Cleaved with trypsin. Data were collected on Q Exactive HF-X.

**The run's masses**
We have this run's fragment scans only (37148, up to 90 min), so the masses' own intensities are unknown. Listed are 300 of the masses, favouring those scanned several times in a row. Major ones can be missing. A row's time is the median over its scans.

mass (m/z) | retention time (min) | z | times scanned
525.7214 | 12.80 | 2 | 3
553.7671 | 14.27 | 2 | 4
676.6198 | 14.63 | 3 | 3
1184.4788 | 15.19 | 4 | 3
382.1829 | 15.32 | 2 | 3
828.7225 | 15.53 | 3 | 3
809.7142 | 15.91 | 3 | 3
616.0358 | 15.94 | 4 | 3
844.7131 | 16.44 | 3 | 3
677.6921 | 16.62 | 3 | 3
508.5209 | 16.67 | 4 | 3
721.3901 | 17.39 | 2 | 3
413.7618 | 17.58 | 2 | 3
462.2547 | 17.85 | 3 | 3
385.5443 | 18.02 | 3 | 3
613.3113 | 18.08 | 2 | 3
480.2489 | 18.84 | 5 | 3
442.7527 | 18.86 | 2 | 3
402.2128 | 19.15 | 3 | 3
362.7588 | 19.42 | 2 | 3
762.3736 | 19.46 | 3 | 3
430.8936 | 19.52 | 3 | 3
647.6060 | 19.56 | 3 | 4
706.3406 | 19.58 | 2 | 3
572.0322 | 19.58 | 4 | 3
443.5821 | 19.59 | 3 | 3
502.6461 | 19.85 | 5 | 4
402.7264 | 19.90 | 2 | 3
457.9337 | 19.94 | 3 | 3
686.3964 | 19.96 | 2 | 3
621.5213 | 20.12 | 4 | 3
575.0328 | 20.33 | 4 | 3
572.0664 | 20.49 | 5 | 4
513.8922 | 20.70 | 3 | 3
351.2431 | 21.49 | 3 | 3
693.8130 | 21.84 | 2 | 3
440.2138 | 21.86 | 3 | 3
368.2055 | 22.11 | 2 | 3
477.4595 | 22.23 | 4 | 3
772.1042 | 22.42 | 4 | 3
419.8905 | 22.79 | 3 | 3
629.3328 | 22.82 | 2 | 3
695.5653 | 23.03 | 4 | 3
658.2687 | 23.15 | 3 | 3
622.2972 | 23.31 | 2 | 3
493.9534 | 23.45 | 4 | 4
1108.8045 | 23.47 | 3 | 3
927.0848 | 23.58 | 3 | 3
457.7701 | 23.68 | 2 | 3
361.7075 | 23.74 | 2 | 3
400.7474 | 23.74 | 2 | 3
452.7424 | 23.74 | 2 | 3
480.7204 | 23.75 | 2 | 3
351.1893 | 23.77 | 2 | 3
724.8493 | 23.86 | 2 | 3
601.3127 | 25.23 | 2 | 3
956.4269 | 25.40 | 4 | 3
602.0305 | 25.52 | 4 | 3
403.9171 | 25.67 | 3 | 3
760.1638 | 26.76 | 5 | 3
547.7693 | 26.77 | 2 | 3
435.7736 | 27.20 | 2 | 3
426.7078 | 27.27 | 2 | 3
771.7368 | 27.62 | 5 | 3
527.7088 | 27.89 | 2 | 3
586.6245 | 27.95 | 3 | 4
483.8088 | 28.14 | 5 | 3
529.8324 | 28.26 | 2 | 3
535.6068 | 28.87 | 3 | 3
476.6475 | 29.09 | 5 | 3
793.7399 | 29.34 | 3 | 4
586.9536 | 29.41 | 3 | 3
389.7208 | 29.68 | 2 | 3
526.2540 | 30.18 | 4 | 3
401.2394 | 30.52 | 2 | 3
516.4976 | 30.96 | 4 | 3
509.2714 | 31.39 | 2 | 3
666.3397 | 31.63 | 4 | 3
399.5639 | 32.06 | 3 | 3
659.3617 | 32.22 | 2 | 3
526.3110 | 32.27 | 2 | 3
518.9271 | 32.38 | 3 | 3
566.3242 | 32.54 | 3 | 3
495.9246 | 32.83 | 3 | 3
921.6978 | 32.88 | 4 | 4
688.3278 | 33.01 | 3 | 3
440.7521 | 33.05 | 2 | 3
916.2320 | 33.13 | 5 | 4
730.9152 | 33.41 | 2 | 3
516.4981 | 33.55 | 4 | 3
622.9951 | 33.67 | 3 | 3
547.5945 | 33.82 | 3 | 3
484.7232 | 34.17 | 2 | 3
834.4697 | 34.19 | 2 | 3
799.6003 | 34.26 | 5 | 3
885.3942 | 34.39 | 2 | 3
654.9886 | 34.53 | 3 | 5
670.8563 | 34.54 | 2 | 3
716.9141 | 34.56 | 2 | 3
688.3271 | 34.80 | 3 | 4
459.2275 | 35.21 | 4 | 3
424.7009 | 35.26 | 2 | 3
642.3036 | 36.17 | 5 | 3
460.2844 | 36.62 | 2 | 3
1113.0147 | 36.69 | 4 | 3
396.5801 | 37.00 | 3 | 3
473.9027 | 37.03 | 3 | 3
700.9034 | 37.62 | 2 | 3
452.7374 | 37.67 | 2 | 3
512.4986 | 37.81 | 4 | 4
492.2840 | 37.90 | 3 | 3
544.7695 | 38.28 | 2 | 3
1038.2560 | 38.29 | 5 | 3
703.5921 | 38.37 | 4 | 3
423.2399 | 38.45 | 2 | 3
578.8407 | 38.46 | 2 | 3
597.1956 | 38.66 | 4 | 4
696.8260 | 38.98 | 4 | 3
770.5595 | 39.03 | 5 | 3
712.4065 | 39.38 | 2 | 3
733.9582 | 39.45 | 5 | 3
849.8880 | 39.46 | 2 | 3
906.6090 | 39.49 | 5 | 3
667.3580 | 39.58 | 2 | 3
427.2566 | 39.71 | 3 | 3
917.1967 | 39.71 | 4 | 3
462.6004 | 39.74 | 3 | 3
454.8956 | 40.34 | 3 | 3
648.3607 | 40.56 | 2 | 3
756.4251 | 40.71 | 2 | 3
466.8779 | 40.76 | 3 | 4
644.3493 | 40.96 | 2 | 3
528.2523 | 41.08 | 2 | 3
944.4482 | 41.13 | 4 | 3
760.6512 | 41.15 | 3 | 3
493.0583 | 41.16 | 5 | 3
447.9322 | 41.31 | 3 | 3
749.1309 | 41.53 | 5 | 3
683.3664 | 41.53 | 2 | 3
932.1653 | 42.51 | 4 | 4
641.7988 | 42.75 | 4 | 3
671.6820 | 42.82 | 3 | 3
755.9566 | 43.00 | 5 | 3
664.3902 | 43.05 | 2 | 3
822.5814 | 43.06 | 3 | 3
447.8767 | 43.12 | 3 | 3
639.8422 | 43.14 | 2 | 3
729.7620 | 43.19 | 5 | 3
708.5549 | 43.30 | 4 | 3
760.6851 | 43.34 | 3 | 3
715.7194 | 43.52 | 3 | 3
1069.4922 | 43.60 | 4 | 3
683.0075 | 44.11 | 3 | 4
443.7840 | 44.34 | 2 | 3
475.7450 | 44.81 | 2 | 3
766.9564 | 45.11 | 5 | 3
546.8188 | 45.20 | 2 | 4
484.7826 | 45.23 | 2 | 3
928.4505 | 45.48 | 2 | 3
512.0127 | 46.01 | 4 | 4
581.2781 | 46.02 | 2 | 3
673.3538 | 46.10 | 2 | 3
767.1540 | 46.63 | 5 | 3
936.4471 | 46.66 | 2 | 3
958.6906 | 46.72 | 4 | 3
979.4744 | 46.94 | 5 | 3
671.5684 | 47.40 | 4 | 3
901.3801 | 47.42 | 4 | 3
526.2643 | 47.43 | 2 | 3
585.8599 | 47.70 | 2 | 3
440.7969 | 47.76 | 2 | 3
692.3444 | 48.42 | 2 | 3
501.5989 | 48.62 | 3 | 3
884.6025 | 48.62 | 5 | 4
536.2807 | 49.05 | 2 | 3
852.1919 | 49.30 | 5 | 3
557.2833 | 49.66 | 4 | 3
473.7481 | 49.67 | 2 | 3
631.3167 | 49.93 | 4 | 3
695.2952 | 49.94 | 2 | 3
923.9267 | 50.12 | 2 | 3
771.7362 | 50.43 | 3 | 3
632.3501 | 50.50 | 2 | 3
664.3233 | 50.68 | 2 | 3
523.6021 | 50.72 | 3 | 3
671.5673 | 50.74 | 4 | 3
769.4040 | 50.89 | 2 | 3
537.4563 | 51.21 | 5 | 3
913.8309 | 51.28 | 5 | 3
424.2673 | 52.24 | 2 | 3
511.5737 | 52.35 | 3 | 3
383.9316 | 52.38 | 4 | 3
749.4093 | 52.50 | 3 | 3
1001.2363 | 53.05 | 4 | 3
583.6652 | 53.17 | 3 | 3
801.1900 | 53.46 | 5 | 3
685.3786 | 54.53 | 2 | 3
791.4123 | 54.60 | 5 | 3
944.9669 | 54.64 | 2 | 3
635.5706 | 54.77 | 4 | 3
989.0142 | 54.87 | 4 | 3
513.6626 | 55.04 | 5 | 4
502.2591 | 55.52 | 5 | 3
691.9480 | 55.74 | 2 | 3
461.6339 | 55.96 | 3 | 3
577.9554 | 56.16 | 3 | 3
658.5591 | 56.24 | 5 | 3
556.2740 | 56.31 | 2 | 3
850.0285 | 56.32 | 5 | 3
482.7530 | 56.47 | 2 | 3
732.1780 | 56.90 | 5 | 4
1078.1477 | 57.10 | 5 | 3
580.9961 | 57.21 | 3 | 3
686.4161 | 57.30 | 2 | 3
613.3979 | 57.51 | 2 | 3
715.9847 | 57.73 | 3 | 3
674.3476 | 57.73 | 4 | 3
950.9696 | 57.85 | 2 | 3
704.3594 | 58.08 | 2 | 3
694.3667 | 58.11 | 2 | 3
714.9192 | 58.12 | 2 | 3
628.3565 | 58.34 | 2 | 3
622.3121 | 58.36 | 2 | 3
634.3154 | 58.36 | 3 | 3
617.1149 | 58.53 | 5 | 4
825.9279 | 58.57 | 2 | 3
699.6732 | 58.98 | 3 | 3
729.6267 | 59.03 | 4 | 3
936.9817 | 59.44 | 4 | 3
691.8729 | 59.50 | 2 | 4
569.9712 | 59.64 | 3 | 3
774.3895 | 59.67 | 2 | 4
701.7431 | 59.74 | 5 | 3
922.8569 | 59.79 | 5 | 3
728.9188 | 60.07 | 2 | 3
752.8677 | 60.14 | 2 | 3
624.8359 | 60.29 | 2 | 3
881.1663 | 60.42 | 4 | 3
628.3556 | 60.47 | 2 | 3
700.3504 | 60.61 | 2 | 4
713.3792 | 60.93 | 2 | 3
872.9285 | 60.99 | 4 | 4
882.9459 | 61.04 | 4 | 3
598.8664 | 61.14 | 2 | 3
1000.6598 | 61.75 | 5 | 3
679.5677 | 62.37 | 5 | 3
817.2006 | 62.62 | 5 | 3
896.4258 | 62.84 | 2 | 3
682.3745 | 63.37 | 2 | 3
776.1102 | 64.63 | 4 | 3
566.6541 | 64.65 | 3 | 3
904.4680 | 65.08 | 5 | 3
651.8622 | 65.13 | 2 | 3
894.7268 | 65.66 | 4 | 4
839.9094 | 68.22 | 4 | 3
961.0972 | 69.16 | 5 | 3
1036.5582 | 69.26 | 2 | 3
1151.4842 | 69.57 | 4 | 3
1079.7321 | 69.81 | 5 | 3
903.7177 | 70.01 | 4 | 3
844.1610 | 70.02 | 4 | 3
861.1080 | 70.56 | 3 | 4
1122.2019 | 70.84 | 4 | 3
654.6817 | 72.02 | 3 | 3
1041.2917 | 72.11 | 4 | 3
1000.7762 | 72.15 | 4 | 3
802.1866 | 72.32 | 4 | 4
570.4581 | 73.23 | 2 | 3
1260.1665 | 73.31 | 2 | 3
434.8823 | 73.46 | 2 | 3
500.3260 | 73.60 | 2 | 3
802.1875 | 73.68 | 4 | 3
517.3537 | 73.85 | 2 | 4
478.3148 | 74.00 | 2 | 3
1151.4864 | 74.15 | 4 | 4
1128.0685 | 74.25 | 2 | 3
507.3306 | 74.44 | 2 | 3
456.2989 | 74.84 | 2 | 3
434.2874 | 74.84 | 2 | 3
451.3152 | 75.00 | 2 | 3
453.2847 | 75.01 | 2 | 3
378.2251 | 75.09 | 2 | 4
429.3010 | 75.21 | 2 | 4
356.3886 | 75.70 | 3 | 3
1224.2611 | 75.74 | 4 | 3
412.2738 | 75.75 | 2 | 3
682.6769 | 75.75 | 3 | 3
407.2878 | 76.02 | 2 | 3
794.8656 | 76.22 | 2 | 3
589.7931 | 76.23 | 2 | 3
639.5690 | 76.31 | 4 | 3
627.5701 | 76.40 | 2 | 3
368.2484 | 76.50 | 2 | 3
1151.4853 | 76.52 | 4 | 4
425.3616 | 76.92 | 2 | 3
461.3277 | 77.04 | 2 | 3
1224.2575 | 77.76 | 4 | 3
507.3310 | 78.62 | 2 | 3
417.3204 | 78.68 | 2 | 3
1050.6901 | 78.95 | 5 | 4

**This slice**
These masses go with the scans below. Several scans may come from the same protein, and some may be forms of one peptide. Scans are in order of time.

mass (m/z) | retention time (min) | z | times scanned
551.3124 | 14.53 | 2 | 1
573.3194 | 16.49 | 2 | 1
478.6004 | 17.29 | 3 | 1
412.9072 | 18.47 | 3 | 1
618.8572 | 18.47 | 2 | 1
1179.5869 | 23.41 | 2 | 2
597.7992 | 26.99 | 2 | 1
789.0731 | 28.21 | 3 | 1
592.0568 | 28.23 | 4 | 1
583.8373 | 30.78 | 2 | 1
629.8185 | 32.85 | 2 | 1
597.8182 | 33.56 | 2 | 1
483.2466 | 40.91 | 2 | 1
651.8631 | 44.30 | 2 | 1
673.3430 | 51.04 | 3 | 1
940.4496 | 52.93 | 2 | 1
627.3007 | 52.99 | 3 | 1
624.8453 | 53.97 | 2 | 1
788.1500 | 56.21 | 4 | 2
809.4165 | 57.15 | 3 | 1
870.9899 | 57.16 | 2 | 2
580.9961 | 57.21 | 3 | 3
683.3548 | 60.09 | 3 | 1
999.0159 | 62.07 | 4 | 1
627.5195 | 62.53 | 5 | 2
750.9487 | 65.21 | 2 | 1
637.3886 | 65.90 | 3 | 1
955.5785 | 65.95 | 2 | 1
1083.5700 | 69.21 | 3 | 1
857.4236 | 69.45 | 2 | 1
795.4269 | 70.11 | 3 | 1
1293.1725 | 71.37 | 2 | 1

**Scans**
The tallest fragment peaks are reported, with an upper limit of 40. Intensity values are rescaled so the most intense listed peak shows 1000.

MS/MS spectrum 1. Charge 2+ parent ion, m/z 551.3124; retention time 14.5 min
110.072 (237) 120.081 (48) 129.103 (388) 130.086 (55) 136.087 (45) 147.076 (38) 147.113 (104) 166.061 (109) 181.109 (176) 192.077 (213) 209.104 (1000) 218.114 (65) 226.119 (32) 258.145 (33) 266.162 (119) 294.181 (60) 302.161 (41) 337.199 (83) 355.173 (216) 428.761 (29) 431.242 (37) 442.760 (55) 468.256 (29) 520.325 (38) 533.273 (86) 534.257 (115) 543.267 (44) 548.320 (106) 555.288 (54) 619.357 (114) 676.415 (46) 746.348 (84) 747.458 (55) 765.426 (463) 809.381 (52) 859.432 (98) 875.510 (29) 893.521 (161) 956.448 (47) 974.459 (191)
Peak identities: y(1) +Q (147.08) | y(2) +A (218.11) | y(3) +H (355.17) | y(4) +I (468.26) | y(5) +S (555.29) | y(7) +PL (765.43) | y(8) +K (893.52) | b(2) +AH (209.10) | b(3) +K (337.20) | b(7) (747.46) | b(8)^2+ +H (442.76) | y(8)-18 (875.51) | a(2) (181.11) | internal HK (266.16) | internal PLSIH (548.32) | internal PLSIHA (619.36) | imm. H (110.07)
Rank 1: AHKPLSIHAQ
Estimated confidence: 99%

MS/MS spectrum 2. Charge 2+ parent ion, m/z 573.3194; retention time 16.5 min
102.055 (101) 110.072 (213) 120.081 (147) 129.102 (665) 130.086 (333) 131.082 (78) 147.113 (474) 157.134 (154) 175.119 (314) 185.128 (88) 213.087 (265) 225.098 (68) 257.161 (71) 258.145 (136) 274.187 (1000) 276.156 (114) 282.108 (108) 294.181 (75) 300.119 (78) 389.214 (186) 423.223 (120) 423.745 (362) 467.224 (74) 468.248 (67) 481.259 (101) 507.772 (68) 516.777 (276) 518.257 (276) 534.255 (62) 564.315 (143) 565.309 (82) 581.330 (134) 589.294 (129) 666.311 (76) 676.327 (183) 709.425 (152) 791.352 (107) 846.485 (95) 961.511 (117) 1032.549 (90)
Peak identities: y(1) +K (147.11) | y(2) +F (294.18) | y(4) +SS (468.25) | y(5) +L (581.33) | y(6) +K (709.43) | y(7) +H (846.49) | y(7)^2+ (423.75) | y(8) +D (961.51) | y(8)^2+ (481.26) | y(9) +A (1032.55) | y(9)^2+ (516.78) | b(2) +IA (185.13) | b(5) +DHK (565.31) | y(1)-18 (129.10) | y(1)-17 (130.09) | y(9)-18^2+ (507.77) | a(2) (157.13) | prec-18^2+ (564.32) | imm. H (110.07) | imm. F (120.08)
Rank 1: IADHKLSSFK
Estimated confidence: 99%

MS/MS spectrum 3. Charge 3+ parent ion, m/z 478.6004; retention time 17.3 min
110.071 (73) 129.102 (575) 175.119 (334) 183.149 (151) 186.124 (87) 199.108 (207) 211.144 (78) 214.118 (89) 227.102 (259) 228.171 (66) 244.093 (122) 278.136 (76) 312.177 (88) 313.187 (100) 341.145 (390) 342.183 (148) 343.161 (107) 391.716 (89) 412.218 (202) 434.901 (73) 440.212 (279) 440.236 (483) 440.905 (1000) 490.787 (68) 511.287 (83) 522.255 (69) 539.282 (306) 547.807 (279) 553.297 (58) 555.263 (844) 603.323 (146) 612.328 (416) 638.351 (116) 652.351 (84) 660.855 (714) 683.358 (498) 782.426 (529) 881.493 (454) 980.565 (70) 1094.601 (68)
Peak identities: y(1) +R (175.12) | y(2) +H (312.18) | y(3) +Q (440.24) | y(4) +D (555.26) | y(4)^2+ (278.14) | y(5) +K (683.36) | y(5)^2+ (342.18) | y(6) +V (782.43) | y(6)^2+ (391.72) | y(7) +V (881.49) | y(8) +V (980.57) | y(8)^2+ (490.79) | y(9) +N (1094.60) | y(9)^2+ (547.81) | y(10)^2+ +E (612.33) | y(11)^2+ +P (660.86) | y(11)^3+ (440.91) | b(2) +LP (211.14) | b(5) +ENV (553.30) | y(10)-18^2+ (603.32) | a(2) (183.15) | internal NV-28 (186.12) | internal PE-28 (199.11) | internal NV (214.12) | internal PE (227.10) | internal VK (228.17) | internal EN (244.09) | internal NVV (313.19) | internal PEN (341.15) | internal ENV (343.16) | internal PENV (440.21) | internal PENVV (539.28) | internal PENVVV (638.35) | imm. H (110.07)
Rank 1: LPENVVVKDQHR
Estimated confidence: 99%

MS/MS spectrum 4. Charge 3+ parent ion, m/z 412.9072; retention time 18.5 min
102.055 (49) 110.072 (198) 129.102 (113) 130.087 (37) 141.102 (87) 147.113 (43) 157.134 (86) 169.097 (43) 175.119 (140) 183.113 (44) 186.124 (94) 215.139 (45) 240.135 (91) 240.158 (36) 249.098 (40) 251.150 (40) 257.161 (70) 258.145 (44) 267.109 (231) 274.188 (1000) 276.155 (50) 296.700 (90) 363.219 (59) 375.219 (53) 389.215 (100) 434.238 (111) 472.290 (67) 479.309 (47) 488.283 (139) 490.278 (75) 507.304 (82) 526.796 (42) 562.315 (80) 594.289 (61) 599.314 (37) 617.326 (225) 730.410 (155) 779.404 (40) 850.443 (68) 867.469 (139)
Peak identities: y(1) +R (175.12) | y(2) +V (274.19) | y(3) +D (389.22) | y(4) +V (488.28) | y(5) +E (617.33) | y(6) +L (730.41) | y(7) +H (867.47) | y(7)^2+ (434.24) | y(8)^2+ +K[+57.0215] (526.80) | y(9)^2+ +A (562.32) | b(4) (507.30) | b(6)^2+ +LE (375.22) | y(2)-17 (257.16) | y(5)-18 (599.31) | y(7)-17 (850.44) | b(4)-17 (490.28) | a(2) (157.13) | a(4) (479.31) | internal HL (251.15) | imm. E (102.06) | imm. H (110.07)
Rank 1: LAK[+57.0215]HLEVDVR
Estimated confidence: 90%

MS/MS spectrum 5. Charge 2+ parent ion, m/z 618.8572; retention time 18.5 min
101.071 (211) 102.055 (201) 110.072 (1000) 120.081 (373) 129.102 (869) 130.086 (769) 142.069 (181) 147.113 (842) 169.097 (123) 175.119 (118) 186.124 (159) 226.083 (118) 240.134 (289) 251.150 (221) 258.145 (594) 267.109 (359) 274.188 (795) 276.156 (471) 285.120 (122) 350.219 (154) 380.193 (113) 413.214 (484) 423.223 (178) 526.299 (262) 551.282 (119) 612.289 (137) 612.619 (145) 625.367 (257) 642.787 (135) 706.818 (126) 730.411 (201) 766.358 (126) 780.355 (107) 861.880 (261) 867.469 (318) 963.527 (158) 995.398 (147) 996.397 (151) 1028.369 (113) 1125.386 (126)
Peak identities: y(1) +R (175.12) | y(2) +V (274.19) | y(6) (730.41) | y(7) +H (867.47) | b(8) (963.53) | internal HLE (380.19) | imm. E (102.06) | imm. H (110.07)
Rank 1: LAK[+57.0215]HLEVDVR
Estimated confidence: 40%
Could also be: anything else - 60%

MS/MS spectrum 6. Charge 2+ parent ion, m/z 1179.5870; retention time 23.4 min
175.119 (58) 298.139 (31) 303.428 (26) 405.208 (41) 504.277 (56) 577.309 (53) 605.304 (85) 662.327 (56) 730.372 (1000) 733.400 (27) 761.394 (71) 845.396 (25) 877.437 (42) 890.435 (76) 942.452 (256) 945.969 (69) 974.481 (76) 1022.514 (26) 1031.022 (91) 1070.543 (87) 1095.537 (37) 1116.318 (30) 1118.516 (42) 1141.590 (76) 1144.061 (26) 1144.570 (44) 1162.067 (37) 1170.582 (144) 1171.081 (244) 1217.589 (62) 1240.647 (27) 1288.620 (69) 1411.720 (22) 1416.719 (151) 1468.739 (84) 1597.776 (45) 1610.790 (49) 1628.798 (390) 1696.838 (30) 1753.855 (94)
Peak identities: y(1) +R (175.12) | y(3) +TE (405.21) | y(4) +V (504.28) | y(6) +PE (730.37) | y(7) +D (845.40) | y(8) +P (942.45) | y(9) +K (1070.54) | y(10) +A (1141.59) | y(11) +V (1240.65) | y(13) +GN (1411.72) | y(14) +G (1468.74) | y(15) +E (1597.78) | y(16) +V (1696.84) | y(17) +G (1753.86) | y(17)^2+ (877.44) | y(18)^2+ +H (945.97) | y(19)^2+ +G (974.48) | y(20)^2+ +L (1031.02) | y(21)^2+ +E (1095.54) | y(22)^2+ +P (1144.06) | b(3) +APE (298.14) | b(6) +LGH (605.30) | b(7) +G (662.33) | b(8) +V (761.39) | b(9) +E (890.44) | b(12) +GGN (1118.52) | b(13) +V (1217.59) | b(14) +A (1288.62) | b(15) +K (1416.72) | b(17) +PD (1628.80) | y(20)-17^2+ (1022.51) | b(17)-18 (1610.79) | a(6) (577.31) | a(8) (733.40) | prec-18^2+ (1170.58) | prec-17^2+ (1171.08) | y(22)^2+ isotope (1144.57)
Rank 1: APELGHGVEGGNVAKPDPEVTER
Estimated confidence: 99%

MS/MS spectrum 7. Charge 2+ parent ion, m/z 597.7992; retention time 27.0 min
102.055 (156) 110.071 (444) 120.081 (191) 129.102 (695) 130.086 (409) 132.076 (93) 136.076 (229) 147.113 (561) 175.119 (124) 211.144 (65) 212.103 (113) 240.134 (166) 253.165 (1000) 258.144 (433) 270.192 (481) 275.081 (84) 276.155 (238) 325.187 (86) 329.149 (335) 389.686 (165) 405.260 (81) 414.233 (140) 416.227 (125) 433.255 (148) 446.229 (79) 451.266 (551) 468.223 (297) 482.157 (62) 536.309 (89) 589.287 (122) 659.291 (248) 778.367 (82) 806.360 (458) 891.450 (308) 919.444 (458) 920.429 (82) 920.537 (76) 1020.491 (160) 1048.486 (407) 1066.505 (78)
Peak identities: y(1) +K (147.11) | y(2) +E (276.16) | y(4) +FI (536.31) | b(2) +NC[+57.0215] (275.08) | b(5) +LRD (659.29) | b(6) +F (806.36) | b(7) +I (919.44) | b(8) +E (1048.49) | y(1)-18 (129.10) | y(1)-17 (130.09) | y(2)-18 (258.14) | a(6) (778.37) | a(7) (891.45) | a(8) (1020.49) | prec-17^2+ (589.29) | imm. E (102.06) | imm. F (120.08)
Rank 1: NC[+57.0215]LRDFIEK
Estimated confidence: 99%

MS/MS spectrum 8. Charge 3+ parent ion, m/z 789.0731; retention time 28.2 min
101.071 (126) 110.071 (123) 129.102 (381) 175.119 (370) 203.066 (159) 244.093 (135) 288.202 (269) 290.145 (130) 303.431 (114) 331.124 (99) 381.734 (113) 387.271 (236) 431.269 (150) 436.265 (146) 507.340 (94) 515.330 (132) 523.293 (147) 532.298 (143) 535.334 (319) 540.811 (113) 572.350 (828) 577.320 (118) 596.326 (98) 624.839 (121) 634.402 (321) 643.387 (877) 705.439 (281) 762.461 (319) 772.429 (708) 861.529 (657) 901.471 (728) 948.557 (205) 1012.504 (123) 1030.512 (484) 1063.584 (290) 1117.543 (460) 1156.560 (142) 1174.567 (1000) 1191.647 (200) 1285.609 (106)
Peak identities: y(1) +R (175.12) | y(2) +L (288.20) | y(3) +V (387.27) | y(4) +Q (515.33) | y(5) +G (572.35) | y(6) +A (643.39) | y(7) +E (772.43) | y(8) +E (901.47) | y(9) +E (1030.51) | y(10) +S (1117.54) | y(11) +G (1174.57) | b(4) (436.27) | b(5) +V (535.33) | b(6) +V (634.40) | b(7) +A (705.44) | b(8) +G (762.46) | b(8)^2+ (381.73) | b(9) +V (861.53) | b(9)^2+ (431.27) | b(10) +S (948.56) | b(11) +D (1063.58) | b(11)^2+ (532.30) | b(12) +Q (1191.65) | b(12)^2+ (596.33) | b(13)^2+ +G (624.84) | y(9)-18 (1012.50) | y(11)-18 (1156.56) | y(12)-17 (1285.61) | b(11)-18^2+ (523.29) | a(5) (507.34) | internal SD (203.07) | internal DQ (244.09) | internal SDQ (331.12) | imm. Q (101.07) | imm. H (110.07)
Rank 1: KGHLVVAGVSDQGSEEEAGQVLR
Estimated confidence: 99%

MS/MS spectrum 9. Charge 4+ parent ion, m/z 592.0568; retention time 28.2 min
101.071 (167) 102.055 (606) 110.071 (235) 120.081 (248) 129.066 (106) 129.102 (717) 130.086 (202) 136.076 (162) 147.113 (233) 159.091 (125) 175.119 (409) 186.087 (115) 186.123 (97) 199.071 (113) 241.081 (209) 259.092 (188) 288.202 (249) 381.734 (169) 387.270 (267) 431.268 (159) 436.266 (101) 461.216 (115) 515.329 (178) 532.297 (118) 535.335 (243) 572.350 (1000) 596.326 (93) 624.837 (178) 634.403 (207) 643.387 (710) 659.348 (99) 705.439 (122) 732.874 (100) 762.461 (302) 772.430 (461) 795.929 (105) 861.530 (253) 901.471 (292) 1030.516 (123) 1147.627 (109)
Same neutral mass as scan 8, in a different charge state and at about the same time. Shared peaks include scan 8's y(2), y(3), y(4), y(5), y(6), y(7), y(8) and y(9).
Peak identities: y(1) +R (175.12) | y(2) +L (288.20) | y(3) +V (387.27) | y(4) +Q (515.33) | y(5) +G (572.35) | y(6) +A (643.39) | y(7) +E (772.43) | y(8) +E (901.47) | y(9) +E (1030.52) | b(2) +KG (186.12) | b(4) +HL (436.27) | b(5) +V (535.34) | b(6) +V (634.40) | b(7) +A (705.44) | b(8) +G (762.46) | b(8)^2+ (381.73) | b(9) +V (861.53) | b(9)^2+ (431.27) | b(11)^2+ +SD (532.30) | b(12)^2+ +Q (596.33) | b(13)^2+ +G (624.84) | b(15)^2+ +SE (732.87) | b(14)-18^2+ (659.35) | internal AG (129.07) | internal QG (186.09) | internal EE-18 (241.08) | internal EE (259.09) | imm. Q (101.07) | imm. E (102.06) | imm. H (110.07)
Rank 1: KGHLVVAGVSDQGSEEEAGQVLR
Estimated confidence: 99%

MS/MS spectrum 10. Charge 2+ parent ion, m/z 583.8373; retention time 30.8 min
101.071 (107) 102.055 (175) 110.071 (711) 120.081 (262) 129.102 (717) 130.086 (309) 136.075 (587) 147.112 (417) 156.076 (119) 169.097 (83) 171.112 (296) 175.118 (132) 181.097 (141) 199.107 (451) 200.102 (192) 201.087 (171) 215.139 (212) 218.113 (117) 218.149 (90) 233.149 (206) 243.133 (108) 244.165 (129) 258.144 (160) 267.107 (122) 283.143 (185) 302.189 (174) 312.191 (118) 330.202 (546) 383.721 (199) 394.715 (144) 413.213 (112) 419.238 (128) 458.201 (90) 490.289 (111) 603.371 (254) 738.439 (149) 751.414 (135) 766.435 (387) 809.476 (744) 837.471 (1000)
Peak identities: y(2) +TI (233.15) | y(3) +P (330.20) | b(4) (490.29) | b(5) +L (603.37) | b(5)^2+ (302.19) | b(6) +Y (766.44) | b(6)^2+ (383.72) | b(7) +A (837.47) | b(7)^2+ (419.24) | y(2)-18 (215.14) | y(3)-18 (312.19) | a(6) (738.44) | a(7) (809.48) | internal AP (169.10) | internal PT-28 (171.11) | internal PT-18 (181.10) | internal PT (199.11) | imm. H (110.07) | imm. Y (136.08)
Rank 1: RHPVLYAPTI
Estimated confidence: 99%

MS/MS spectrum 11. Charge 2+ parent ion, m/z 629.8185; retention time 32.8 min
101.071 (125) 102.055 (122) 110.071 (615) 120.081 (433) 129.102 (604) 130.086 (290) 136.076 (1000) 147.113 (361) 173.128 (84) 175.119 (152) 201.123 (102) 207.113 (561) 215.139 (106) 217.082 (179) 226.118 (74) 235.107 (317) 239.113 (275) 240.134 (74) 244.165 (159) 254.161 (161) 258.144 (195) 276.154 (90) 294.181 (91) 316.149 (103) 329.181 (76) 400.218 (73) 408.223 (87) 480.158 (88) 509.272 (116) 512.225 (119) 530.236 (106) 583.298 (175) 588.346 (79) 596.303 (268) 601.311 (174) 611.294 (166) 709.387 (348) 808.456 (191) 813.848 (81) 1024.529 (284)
Peak identities: y(1) +K (147.11) | y(2) +F (294.18) | y(3) +N (408.22) | y(4) +T (509.27) | y(5) +S (596.30) | y(6) +L (709.39) | y(7) +V (808.46) | y(9) +SE (1024.53) | b(2) +YA (235.11) | y(1)-18 (129.10) | y(1)-17 (130.09) | a(2) (207.11) | internal LS-28 (173.13) | internal LS (201.12) | internal SE (217.08) | internal SEV (316.15) | imm. E (102.06) | imm. F (120.08) | imm. Y (136.08)
Rank 1: YASEVLSTNFK
Estimated confidence: 99%

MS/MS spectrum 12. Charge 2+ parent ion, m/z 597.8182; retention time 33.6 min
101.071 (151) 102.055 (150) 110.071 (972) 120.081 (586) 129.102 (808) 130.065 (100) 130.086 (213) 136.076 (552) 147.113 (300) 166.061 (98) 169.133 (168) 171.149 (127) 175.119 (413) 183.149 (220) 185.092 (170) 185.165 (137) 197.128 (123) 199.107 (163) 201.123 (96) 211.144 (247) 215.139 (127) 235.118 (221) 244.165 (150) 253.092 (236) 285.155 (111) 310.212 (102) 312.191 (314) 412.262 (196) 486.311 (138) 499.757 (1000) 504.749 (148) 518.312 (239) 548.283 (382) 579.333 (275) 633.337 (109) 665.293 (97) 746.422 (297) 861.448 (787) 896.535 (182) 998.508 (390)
Peak identities: y(1) +R (175.12) | y(4) +MVL (518.31) | y(5) +D (633.34) | y(6) +L (746.42) | y(7) +D (861.45) | y(8) +H (998.51) | y(8)^2+ (499.76) | y(9)^2+ +P (548.28) | b(2) +VP (197.13) | a(2) (169.13) | internal PH (235.12) | internal HD (253.09) | imm. H (110.07)
Rank 1: VPHDLDMVLR
Estimated confidence: 99%

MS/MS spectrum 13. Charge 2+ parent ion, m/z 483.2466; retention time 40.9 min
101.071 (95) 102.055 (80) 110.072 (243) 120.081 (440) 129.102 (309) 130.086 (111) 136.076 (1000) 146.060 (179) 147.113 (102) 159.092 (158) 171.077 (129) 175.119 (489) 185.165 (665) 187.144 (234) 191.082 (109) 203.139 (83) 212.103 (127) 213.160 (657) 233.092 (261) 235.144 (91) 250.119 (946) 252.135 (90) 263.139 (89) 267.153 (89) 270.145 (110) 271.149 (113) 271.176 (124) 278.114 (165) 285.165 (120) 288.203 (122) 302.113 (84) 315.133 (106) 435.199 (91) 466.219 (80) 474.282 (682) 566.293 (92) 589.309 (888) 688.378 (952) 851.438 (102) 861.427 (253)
Peak identities: y(1) +R (175.12) | y(2) +I (288.20) | y(3) +W (474.28) | y(4) +D (589.31) | y(5) +V (688.38) | y(6) +Y (851.44) | b(2) +NY (278.11) | y(2)-17 (271.18) | a(2) (250.12) | internal YV-28 (235.14) | internal YV (263.14) | internal DW (302.11) | imm. Y (136.08) | imm. W (159.09)
Rank 1: NYVDWIR
Estimated confidence: 99%

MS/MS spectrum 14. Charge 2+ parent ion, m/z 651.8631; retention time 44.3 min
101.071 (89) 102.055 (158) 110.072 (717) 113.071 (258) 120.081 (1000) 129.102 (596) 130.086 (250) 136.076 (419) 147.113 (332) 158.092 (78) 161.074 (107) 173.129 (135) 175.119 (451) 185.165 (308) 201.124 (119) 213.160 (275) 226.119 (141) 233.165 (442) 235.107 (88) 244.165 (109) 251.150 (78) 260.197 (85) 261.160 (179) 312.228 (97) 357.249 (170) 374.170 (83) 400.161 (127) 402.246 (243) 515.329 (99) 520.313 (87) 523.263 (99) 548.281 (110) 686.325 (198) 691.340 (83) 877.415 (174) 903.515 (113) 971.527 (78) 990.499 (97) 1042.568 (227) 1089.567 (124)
Peak identities: y(1) +K (147.11) | y(2) +L (260.20) | y(3) +P (357.25) | y(4) +Y (520.31) | y(8) (971.53) | y(9) +A (1042.57) | b(2) +FL (261.16) | y(1)-18 (129.10) | y(1)-17 (130.09) | a(2) (233.17) | internal LH (251.15) | imm. H (110.07) | imm. F (120.08) | imm. Y (136.08)
Rank 1: FLASNLHYPLK
Estimated confidence: 99%

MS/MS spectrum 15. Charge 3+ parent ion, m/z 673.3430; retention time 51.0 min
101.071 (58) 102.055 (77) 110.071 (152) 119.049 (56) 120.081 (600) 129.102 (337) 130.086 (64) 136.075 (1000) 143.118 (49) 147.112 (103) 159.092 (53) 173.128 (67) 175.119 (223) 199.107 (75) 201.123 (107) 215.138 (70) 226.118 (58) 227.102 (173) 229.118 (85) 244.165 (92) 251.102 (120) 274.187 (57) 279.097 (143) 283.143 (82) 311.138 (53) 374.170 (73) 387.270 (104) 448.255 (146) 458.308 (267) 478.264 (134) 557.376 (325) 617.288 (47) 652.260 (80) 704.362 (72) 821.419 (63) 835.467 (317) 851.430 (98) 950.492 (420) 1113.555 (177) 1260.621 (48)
Peak identities: y(1) +R (175.12) | y(2) +V (274.19) | y(3) +L (387.27) | y(4) +A (458.31) | y(5) +V (557.38) | y(7) +YD (835.47) | y(8) +D (950.49) | y(9) +Y (1113.56) | y(10) +F (1260.62) | internal PE-28 (199.11) | internal PE (227.10) | internal YD-28 (251.10) | internal YD (279.10) | internal FY-28 (283.14) | internal FY (311.14) | internal PEF (374.17) | internal PEFYD (652.26) | imm. E (102.06) | imm. F (120.08) | imm. Y (136.08)
Rank 1: AK[+162.0528]GIPEFYDYDVALVR
Estimated confidence: 85%
Could also be: anything else - 15%

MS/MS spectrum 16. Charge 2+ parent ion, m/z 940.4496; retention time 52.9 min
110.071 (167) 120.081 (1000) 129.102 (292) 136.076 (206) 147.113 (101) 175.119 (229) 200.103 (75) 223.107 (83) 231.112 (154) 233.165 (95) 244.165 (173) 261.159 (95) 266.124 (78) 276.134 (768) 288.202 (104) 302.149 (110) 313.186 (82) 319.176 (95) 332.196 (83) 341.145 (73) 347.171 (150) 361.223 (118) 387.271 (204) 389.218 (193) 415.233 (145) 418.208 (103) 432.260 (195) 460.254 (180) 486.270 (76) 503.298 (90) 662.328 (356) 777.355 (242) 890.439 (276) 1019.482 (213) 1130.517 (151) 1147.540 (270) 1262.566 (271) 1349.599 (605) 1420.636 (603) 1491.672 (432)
Peak identities: y(1) +R (175.12) | y(2) +L (288.20) | y(3) +V (387.27) | y(5) +C[+57.0215]D (662.33) | y(6) +D (777.36) | y(7) +L (890.44) | y(8) +E (1019.48) | y(9) +Q (1147.54) | y(10) +D (1262.57) | y(11) +S (1349.60) | y(12) +A (1420.64) | y(13) +A (1491.67) | b(3) +GAF (276.13) | b(4) +L (389.22) | b(5) +A (460.25) | y(9)-17 (1130.52) | a(4) (361.22) | a(5) (432.26) | internal FL-28 (233.17) | internal FL (261.16) | internal AFL (332.20) | imm. F (120.08)
Rank 1: GAFLAASDQELDC[+57.0215]DVLR
Estimated confidence: 99%

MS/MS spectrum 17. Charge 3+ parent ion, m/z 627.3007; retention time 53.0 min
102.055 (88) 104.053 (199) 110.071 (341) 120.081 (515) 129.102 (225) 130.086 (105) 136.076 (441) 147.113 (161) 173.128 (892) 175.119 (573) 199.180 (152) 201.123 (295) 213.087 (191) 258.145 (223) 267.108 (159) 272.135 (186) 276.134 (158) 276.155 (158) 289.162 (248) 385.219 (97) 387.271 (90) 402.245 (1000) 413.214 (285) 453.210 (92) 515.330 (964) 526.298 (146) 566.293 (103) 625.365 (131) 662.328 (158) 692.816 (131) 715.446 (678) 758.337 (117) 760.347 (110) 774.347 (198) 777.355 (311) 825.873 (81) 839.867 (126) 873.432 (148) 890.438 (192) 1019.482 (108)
The same neutral mass as scan 16, in a different charge state and at about the same time. The peaks in common include that scan's b(3), y(1), y(3), y(5), y(6), y(7) and y(8).
Peak identities: y(1) +R (175.12) | y(3) +VL (387.27) | y(5) +C[+57.0215]D (662.33) | y(6) +D (777.36) | y(7) +L (890.44) | y(8) +E (1019.48) | b(3) +GAF (276.13) | imm. E (102.06) | imm. F (120.08)
Rank 1: GAFLAASDQELDC[+57.0215]DVLR
Estimated confidence: 90%

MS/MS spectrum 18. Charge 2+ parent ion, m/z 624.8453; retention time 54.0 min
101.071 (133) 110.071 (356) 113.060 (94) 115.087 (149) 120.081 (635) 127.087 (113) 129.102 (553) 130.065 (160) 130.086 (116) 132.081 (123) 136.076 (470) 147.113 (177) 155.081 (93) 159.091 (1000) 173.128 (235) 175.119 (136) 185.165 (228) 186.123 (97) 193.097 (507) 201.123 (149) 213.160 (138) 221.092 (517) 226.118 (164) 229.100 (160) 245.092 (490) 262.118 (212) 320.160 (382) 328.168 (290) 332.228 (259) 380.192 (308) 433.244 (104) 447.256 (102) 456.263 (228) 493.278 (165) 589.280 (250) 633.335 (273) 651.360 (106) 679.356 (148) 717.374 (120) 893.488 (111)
Peak identities: y(2) +WG (262.12) | y(5) +PMV (589.28) | y(6) +K (717.37) | b(2) +GY (221.09) | b(3) +V (320.16) | b(4) +I (433.24) | a(2) (193.10) | internal PMV (328.17) | internal VKPM (456.26) | imm. Y (136.08) | imm. W (159.09)
Rank 1: GYVIVKPMVWG
Estimated confidence: 99%

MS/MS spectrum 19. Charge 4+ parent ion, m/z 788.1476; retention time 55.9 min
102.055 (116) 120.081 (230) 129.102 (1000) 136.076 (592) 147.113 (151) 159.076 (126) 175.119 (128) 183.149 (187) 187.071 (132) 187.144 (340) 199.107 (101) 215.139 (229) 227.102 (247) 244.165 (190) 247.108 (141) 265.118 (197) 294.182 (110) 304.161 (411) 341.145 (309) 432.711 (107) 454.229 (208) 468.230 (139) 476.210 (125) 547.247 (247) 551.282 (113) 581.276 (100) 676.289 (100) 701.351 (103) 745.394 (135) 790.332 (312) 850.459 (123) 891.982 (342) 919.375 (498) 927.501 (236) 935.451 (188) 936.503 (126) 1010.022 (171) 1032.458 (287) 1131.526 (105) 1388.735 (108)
Peak identities: y(1) +R (175.12) | y(2) +E (304.16) | y(4) +GD (476.21) | y(5) +A (547.25) | y(6) +E (676.29) | y(7) +N (790.33) | y(8) +E (919.38) | y(9) +I (1032.46) | y(10) +V (1131.53) | b(2) +TI (215.14) | b(12) (1388.74) | b(13)^2+ +T (745.39) | b(15)^2+ +PL (850.46) | b(17)^2+ +TA (936.50) | b(18)^2+ +M[+15.9949] (1010.02) | y(5)-18^2+ (265.12) | b(16)-18^2+ (891.98) | b(17)-18^2+ (927.50) | a(2) (187.14) | internal TP (199.11) | imm. E (102.06)
Rank 1: TILQMSLDHHIVTPLTAM[+15.9949]VIENEAGDER
Estimated confidence: 99%

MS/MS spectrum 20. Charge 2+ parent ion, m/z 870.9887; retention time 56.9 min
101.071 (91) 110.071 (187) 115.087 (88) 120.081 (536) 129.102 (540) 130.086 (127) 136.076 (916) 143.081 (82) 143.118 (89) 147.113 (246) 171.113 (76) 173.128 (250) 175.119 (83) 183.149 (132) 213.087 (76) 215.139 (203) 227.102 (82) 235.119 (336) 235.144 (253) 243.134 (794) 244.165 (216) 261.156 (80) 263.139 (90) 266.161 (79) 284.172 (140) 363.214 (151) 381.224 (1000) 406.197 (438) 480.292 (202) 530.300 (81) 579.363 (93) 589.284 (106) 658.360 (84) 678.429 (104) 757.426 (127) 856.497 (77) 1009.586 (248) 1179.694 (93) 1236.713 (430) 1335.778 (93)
Peak identities: y(1) +K (147.11) | y(2) +H (284.17) | y(3) +P (381.22) | y(4) +V (480.29) | y(5) +V (579.36) | y(6) +V (678.43) | y(9) +SML (1009.59) | y(11) +GI (1179.69) | y(12) +G (1236.71) | y(13) +V (1335.78) | b(2) +LE (243.13) | b(3) +Y (406.20) | y(1)-18 (129.10) | y(1)-17 (130.09) | y(2)-18 (266.16) | y(3)-18 (363.21) | a(2) (215.14) | internal GI-28 (143.12) | internal GI (171.11) | internal PH (235.12) | internal YV-28 (235.14) | internal YV (263.14) | imm. H (110.07) | imm. Y (136.08)
Rank 1: LEYVGGISMLVVVPHK
Estimated confidence: 99%

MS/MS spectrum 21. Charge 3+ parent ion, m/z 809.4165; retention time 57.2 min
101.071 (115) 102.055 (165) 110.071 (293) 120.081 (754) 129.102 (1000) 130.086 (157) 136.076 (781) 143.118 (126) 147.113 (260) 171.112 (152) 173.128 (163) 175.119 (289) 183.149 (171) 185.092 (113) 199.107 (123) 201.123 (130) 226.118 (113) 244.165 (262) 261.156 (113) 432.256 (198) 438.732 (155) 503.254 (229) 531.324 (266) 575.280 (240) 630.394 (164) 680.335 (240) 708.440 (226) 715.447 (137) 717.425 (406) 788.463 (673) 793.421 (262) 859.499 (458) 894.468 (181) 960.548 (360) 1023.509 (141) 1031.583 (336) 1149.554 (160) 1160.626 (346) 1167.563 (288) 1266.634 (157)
Peak identities: y(1) +R (175.12) | y(4) +SVA (432.26) | y(5) +V (531.32) | y(6) +V (630.39) | y(7) +S (717.43) | y(8) +A (788.46) | y(9) +A (859.50) | y(10) +T (960.55) | y(11) +A (1031.58) | y(12) +E (1160.63) | b(6) (680.34) | b(7) +L (793.42) | b(8) +T (894.47) | b(9) +E (1023.51) | b(11) +SG (1167.56) | b(12) +V (1266.63) | b(8)-18^2+ (438.73) | b(9)-18^2+ (503.25) | b(11)-18 (1149.55) | b(11)-18^2+ (575.28) | internal VA-28 (143.12) | internal VA (171.11) | imm. Q (101.07) | imm. E (102.06) | imm. H (110.07)
Rank 1: HQATLELTESGVEATAASVVSVAR
Estimated confidence: 90%

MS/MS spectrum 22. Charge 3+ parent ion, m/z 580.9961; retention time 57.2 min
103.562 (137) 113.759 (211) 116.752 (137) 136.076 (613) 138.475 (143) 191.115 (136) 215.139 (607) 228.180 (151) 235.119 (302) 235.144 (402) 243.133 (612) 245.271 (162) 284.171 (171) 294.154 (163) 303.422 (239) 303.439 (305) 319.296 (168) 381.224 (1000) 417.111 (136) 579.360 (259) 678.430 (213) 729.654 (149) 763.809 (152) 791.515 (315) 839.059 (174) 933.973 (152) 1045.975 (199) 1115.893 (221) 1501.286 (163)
The same neutral mass as scan 20, in a different charge state and at about the same time. Recurring here: scan 20's b(2), y(2), y(3), y(5) and y(6).
Peak identities: y(2) +HK (284.17) | y(3) +P (381.22) | y(3)^2+ (191.12) | y(5) +VV (579.36) | y(6) +V (678.43) | y(7) +L (791.52) | b(2) +LE (243.13) | a(2) (215.14) | internal PH (235.12) | imm. Y (136.08)
Rank 1: LEYVGGISMLVVVPHK
Estimated confidence: 90%

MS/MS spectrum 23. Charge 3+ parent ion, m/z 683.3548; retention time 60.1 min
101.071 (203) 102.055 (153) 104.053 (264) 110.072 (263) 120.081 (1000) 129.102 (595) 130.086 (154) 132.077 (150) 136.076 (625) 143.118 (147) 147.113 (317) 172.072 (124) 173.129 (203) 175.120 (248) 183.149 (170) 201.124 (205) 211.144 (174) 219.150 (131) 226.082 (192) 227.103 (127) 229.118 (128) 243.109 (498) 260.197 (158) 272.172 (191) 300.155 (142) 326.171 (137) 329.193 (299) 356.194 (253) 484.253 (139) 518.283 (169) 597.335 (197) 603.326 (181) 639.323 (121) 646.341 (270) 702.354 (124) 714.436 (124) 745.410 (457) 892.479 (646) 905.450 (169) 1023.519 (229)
Peak identities: y(1) +K (147.11) | y(2) +L (260.20) | y(4) +EE (518.28) | y(5) +Q (646.34) | y(6) +V (745.41) | y(7) +F (892.48) | y(8) +M (1023.52) | b(2) +NQ (243.11) | b(3) +L (356.19) | b(4) +Q (484.25) | b(5) +L (597.34) | y(1)-18 (129.10) | y(1)-17 (130.09) | b(2)-17 (226.08) | internal GN (172.07) | internal LS-28 (173.13) | internal LS (201.12) | imm. Q (101.07) | imm. E (102.06) | imm. M (104.05) | imm. F (120.08)
Rank 1: NQLQLSVGNAMFVQEELK
Estimated confidence: 99%

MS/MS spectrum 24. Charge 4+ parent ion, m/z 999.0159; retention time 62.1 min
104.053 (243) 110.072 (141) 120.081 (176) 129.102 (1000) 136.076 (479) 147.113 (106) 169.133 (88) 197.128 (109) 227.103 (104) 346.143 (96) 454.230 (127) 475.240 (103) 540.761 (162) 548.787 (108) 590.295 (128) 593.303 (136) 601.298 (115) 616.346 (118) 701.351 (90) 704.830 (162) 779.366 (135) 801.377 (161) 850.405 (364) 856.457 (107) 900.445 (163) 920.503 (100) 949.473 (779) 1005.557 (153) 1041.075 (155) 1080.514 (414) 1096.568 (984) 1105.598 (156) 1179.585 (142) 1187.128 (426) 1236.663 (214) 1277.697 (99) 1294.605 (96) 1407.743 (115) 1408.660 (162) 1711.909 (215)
Peak identities: y(1) +K (147.11) | y(4) +YGS (454.23) | y(5) +F (601.30) | y(7) +AE (801.38) | y(8) +V (900.45) | y(10) +PV (1096.57) | y(10)^2+ (548.79) | y(15) (1711.91) | y(15)^2+ (856.46) | y(16)^2+ +K (920.50) | y(18)^2+ +GL (1005.56) | y(19)^2+ +A (1041.08) | y(20)^2+ +E (1105.60) | y(21)^2+ +Y (1187.13) | y(22)^2+ +V (1236.66) | y(26)^2+ (1407.74) | b(6) (593.30) | b(8) +AD (779.37) | b(9) +A (850.41) | b(10) +V (949.47) | b(10)^2+ (475.24) | b(11) +M (1080.51) | b(11)^2+ (540.76) | b(12) +V (1179.59) | b(12)^2+ (590.30) | b(13) +D (1294.61) | b(15) +GG (1408.66) | b(15)^2+ (704.83) | y(1)-18 (129.10) | internal PV-28 (169.13) | internal PV (197.13) | internal MVD (346.14) | internal PYNLK (616.35) | imm. M (104.05) | imm. H (110.07) | imm. F (120.08) | imm. Y (136.08)
Rank 1: AIAAHEADAVMVDGGLVYEAGLKPYNLKPVVAEFYGSK
Estimated confidence: 99%

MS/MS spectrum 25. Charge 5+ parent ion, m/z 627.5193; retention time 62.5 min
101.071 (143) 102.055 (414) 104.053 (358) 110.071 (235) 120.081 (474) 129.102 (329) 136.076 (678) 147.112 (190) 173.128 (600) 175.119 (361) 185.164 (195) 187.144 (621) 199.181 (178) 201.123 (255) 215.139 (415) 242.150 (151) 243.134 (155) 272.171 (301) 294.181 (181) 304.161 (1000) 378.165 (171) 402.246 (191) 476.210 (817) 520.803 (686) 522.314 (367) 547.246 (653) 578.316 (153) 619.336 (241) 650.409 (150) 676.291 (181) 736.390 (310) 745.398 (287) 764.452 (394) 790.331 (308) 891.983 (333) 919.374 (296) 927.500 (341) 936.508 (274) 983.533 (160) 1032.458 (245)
Compared with scan 19, this peptide measures about 16.00 Da lighter. Recurring here: scan 19's y(1), y(2), y(4), y(5), y(6), y(7), y(8) and y(9).
Peak identities: y(1) +R (175.12) | y(2) +E (304.16) | y(4) +GD (476.21) | y(5) +A (547.25) | y(6) +E (676.29) | y(7) +N (790.33) | y(8) +E (919.37) | y(9) +I (1032.46) | b(2) +TI (215.14) | b(13)^2+ (745.40) | b(17)^2+ (936.51) | b(13)-18^2+ (736.39) | b(16)-18^2+ (891.98) | b(17)-18^2+ (927.50) | a(2) (187.14) | internal SL-28 (173.13) | internal SL (201.12) | internal LQ (242.15) | internal IE (243.13) | imm. Q (101.07) | imm. E (102.06) | imm. M (104.05) | imm. H (110.07)
Rank 1: TILQMSLDHHIVTPLTAMVIENEAGDER
Estimated confidence: 90%

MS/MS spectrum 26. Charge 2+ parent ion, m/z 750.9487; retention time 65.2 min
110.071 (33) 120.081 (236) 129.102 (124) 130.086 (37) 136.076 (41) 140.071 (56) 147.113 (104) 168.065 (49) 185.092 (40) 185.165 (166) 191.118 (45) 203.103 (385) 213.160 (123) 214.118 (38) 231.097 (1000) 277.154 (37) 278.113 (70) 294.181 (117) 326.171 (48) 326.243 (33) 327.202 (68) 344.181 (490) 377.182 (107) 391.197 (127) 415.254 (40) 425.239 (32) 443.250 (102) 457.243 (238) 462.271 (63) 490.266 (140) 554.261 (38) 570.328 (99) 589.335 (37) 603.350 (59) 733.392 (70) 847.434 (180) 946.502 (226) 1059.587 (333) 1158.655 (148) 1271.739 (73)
Peak identities: y(1) +K (147.11) | y(2) +F (294.18) | y(3) +Y (457.24) | y(4) +I (570.33) | y(5) +Y (733.39) | y(6) +N (847.43) | y(7) +V (946.50) | y(8) +L (1059.59) | y(10) +VI (1271.74) | y(1)-18 (129.10) | y(1)-17 (130.09) | y(2)-17 (277.15) | internal VIL (326.24) | internal LVN (327.20) | internal VNY (377.18) | internal NYI (391.20) | internal LVNY (490.27) | internal NYIY (554.26) | imm. F (120.08) | imm. Y (136.08)
Rank 1: TKVILVNYIYFK
Estimated confidence: 95%

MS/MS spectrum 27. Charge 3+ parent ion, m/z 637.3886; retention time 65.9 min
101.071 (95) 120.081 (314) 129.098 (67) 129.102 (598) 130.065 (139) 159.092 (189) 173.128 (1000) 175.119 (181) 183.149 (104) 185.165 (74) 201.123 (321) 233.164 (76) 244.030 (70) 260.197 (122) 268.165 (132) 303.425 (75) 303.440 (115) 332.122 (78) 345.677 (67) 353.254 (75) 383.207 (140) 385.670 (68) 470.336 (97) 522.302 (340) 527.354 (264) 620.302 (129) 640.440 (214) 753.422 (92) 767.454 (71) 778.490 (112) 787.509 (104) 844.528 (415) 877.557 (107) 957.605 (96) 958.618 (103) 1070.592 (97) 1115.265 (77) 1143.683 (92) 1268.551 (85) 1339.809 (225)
Peak identities: y(2) +IK (260.20) | y(4) +PI (470.34) | y(5) +G (527.35) | y(6) +L (640.44) | y(7) +F (787.51) | y(8) +G (844.53) | y(9) +L (957.61) | y(10) +W (1143.68) | y(12) +PV (1339.81) | b(2) +TV (201.12) | b(7) (767.45) | y(1)-18 (129.10) | a(2) (173.13) | internal LGP (268.17) | internal PVW (383.21) | imm. F (120.08) | imm. W (159.09)
Rank 1: TVIEKPVWLGFLGPIIK
Estimated confidence: 99%

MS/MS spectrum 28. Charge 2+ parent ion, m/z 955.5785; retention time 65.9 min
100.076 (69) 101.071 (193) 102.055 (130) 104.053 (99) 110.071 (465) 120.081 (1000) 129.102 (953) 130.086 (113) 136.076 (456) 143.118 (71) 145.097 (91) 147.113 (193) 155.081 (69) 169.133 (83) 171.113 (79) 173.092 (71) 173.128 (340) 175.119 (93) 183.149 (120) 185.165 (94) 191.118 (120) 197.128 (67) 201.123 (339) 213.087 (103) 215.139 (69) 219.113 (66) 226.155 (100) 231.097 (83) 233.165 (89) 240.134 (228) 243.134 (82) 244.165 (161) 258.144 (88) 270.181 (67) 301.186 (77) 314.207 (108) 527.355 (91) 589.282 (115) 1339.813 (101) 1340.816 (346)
The same neutral mass as scan 27, in a different charge state and at about the same time. Recurring here: scan 27's b(2), y(5) and y(12).
Peak identities: y(1) +K (147.11) | y(5) (527.36) | y(12) (1339.81) | b(2) +TV (201.12) | b(3) +I (314.21) | y(1)-18 (129.10) | y(1)-17 (130.09) | a(2) (173.13) | imm. E (102.06) | imm. F (120.08)
Rank 1: TVIEKPVWLGFLGPIIK
Estimated confidence: 90%

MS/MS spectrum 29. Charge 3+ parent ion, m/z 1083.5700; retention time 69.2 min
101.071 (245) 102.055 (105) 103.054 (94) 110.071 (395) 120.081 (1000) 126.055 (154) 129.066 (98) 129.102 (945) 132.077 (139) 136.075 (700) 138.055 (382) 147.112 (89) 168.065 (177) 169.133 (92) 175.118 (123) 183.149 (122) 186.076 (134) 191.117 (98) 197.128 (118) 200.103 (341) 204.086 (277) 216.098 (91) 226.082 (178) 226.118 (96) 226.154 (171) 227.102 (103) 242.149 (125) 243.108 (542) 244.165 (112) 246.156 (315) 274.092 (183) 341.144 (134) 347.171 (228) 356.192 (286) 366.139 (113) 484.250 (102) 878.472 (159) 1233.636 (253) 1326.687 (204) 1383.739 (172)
Against scan 23, this peptide measures about 1200.65 Da heavier. The peaks in common include that scan's b(2), b(3) and b(4).
Peak identities: y(1) +R (175.12) | y(2) +A (246.16) | y(7) (878.47) | y(21)^2+ (1233.64) | y(23)^2+ +SV (1326.69) | b(2) +NQ (243.11) | b(3) +L (356.19) | b(4) +Q (484.25) | b(2)-17 (226.08) | imm. Q (101.07) | imm. E (102.06) | imm. F (120.08)
Rank 1: NQLQLSVGNAMFVQEELKLLDKFIEDAR
Estimated confidence: 90%

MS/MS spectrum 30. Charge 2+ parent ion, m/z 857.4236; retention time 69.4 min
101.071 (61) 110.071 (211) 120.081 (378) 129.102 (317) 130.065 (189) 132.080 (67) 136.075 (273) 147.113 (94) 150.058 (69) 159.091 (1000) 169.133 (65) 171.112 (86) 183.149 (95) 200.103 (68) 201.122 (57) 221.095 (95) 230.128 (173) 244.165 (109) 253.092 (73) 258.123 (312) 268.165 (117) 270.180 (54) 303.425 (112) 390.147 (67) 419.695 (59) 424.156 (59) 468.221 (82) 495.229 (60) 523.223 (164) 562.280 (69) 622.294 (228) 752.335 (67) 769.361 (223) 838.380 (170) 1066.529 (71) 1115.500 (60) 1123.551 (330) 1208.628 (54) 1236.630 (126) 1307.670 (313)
Peak identities: y(1) +M (150.06) | y(2) +A (221.10) | b(2) +HD (253.09) | b(4) +GN (424.16) | b(5) +V (523.22) | b(6) +V (622.29) | b(7) +F (769.36) | b(10) +SPL (1066.53) | b(11) +G (1123.55) | b(11)^2+ (562.28) | b(12) +L (1236.63) | b(13) +A (1307.67) | b(7)-17 (752.34) | b(8)-18 (838.38) | b(8)-18^2+ (419.70) | b(9)-18^2+ (468.22) | a(5) (495.23) | internal LG (171.11) | internal AW-28 (230.13) | internal AW (258.12) | internal PLG (268.17) | imm. H (110.07) | imm. F (120.08) | imm. W (159.09)
Rank 1: HDGNVVFSPLGLAWAM
Estimated confidence: 99%

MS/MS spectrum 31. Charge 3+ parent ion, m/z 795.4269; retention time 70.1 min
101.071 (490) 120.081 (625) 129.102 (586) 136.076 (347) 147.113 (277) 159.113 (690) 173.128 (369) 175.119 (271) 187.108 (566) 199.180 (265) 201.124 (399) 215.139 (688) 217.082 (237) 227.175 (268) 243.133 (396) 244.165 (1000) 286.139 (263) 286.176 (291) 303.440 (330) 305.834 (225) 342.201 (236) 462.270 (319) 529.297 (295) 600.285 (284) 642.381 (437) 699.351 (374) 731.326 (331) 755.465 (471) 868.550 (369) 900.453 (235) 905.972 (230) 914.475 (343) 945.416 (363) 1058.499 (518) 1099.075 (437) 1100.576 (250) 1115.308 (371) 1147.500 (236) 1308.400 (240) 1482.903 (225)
Peak identities: y(1) +K (147.11) | y(2) +P (244.17) | y(5) +IGD (529.30) | y(6) +I (642.38) | y(7) +L (755.47) | y(8) +L (868.55) | b(2) +IL (227.18) | b(3) +D (342.20) | b(5) +EE (600.29) | b(6) +V (699.35) | b(10) (1147.50) | y(1)-18 (129.10) | a(2) (199.18) | internal GDI (286.14) | imm. Q (101.07) | imm. F (120.08)
Rank 1: ILDEEVFEGDIQQLLIIGDPK
Estimated confidence: 99%

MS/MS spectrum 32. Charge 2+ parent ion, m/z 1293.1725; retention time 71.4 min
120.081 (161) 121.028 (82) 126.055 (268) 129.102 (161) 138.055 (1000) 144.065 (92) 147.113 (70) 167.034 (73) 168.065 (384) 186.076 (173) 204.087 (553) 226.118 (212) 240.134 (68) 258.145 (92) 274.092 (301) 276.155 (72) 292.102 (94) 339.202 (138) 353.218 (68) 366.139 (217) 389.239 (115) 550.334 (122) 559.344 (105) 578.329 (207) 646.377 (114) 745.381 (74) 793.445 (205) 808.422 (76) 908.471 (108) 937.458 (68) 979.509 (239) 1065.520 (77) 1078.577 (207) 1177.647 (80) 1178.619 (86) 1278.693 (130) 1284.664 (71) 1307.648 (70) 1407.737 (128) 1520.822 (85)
Peak identities: y(1) +K (147.11) | y(2) +E (276.16) | y(3) +L (389.24) | y(5) +GL (559.34) | y(6) +S (646.38) | y(7) +F (793.45) | y(8) +D (908.47) | y(9) +A (979.51) | y(10) +V (1078.58) | y(11) +V (1177.65) | y(12) +T (1278.69) | y(13) +E (1407.74) | y(14) +L (1520.82) | b(2) +[-17.0265]-QK (240.13) | b(5) +PQI (578.33) | b(7) +TE (808.42) | b(8) +E (937.46) | b(9) +Q (1065.52) | b(11) +LE (1307.65) | y(1)-18 (129.10) | y(2)-18 (258.15) | b(13)-18^2+ (745.38) | a(5) (550.33) | prec-17^2+ (1284.66) | internal PQ (226.12) | internal PQI (339.20) | imm. F (120.08)
Rank 1: [-17.0265]-QKPQITEEQLETVVADFSGLLEK
Estimated confidence: 99%

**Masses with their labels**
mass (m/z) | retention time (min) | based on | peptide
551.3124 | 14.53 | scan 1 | AHKPLSIHAQ
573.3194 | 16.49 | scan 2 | IADHKLSSFK
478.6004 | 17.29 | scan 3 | LPENVVVKDQHR
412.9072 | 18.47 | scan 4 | LAK[+57.0215]HLEVDVR
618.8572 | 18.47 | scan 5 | LAK[+57.0215]HLEVDVR (only a guess)
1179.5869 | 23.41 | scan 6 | APELGHGVEGGNVAKPDPEVTER
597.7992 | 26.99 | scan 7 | NC[+57.0215]LRDFIEK
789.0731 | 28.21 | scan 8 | KGHLVVAGVSDQGSEEEAGQVLR
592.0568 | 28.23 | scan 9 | KGHLVVAGVSDQGSEEEAGQVLR
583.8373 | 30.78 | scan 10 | RHPVLYAPTI
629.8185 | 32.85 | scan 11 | YASEVLSTNFK
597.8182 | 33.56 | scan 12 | VPHDLDMVLR
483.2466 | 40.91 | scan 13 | NYVDWIR
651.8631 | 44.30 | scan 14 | FLASNLHYPLK
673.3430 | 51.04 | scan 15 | AK[+162.0528]GIPEFYDYDVALVR
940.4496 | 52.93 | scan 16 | GAFLAASDQELDC[+57.0215]DVLR
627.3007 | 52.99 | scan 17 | GAFLAASDQELDC[+57.0215]DVLR
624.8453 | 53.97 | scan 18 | GYVIVKPMVWG
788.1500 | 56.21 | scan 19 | TILQMSLDHHIVTPLTAM[+15.9949]VIENEAGDER
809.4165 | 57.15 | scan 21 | HQATLELTESGVEATAASVVSVAR
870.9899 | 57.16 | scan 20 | LEYVGGISMLVVVPHK
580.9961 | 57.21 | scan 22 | LEYVGGISMLVVVPHK
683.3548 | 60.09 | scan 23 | NQLQLSVGNAMFVQEELK
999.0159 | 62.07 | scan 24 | AIAAHEADAVMVDGGLVYEAGLKPYNLKPVVAEFYGSK
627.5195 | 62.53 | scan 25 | TILQMSLDHHIVTPLTAMVIENEAGDER
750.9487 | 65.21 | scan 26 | TKVILVNYIYFK
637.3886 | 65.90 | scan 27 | TVIEKPVWLGFLGPIIK
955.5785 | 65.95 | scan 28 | TVIEKPVWLGFLGPIIK
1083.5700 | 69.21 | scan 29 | NQLQLSVGNAMFVQEELKLLDKFIEDAR
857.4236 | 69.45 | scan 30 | HDGNVVFSPLGLAWAM
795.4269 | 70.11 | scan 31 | ILDEEVFEGDIQQLLIIGDPK
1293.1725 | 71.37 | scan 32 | [-17.0265]-QKPQITEEQLETVVADFSGLLEK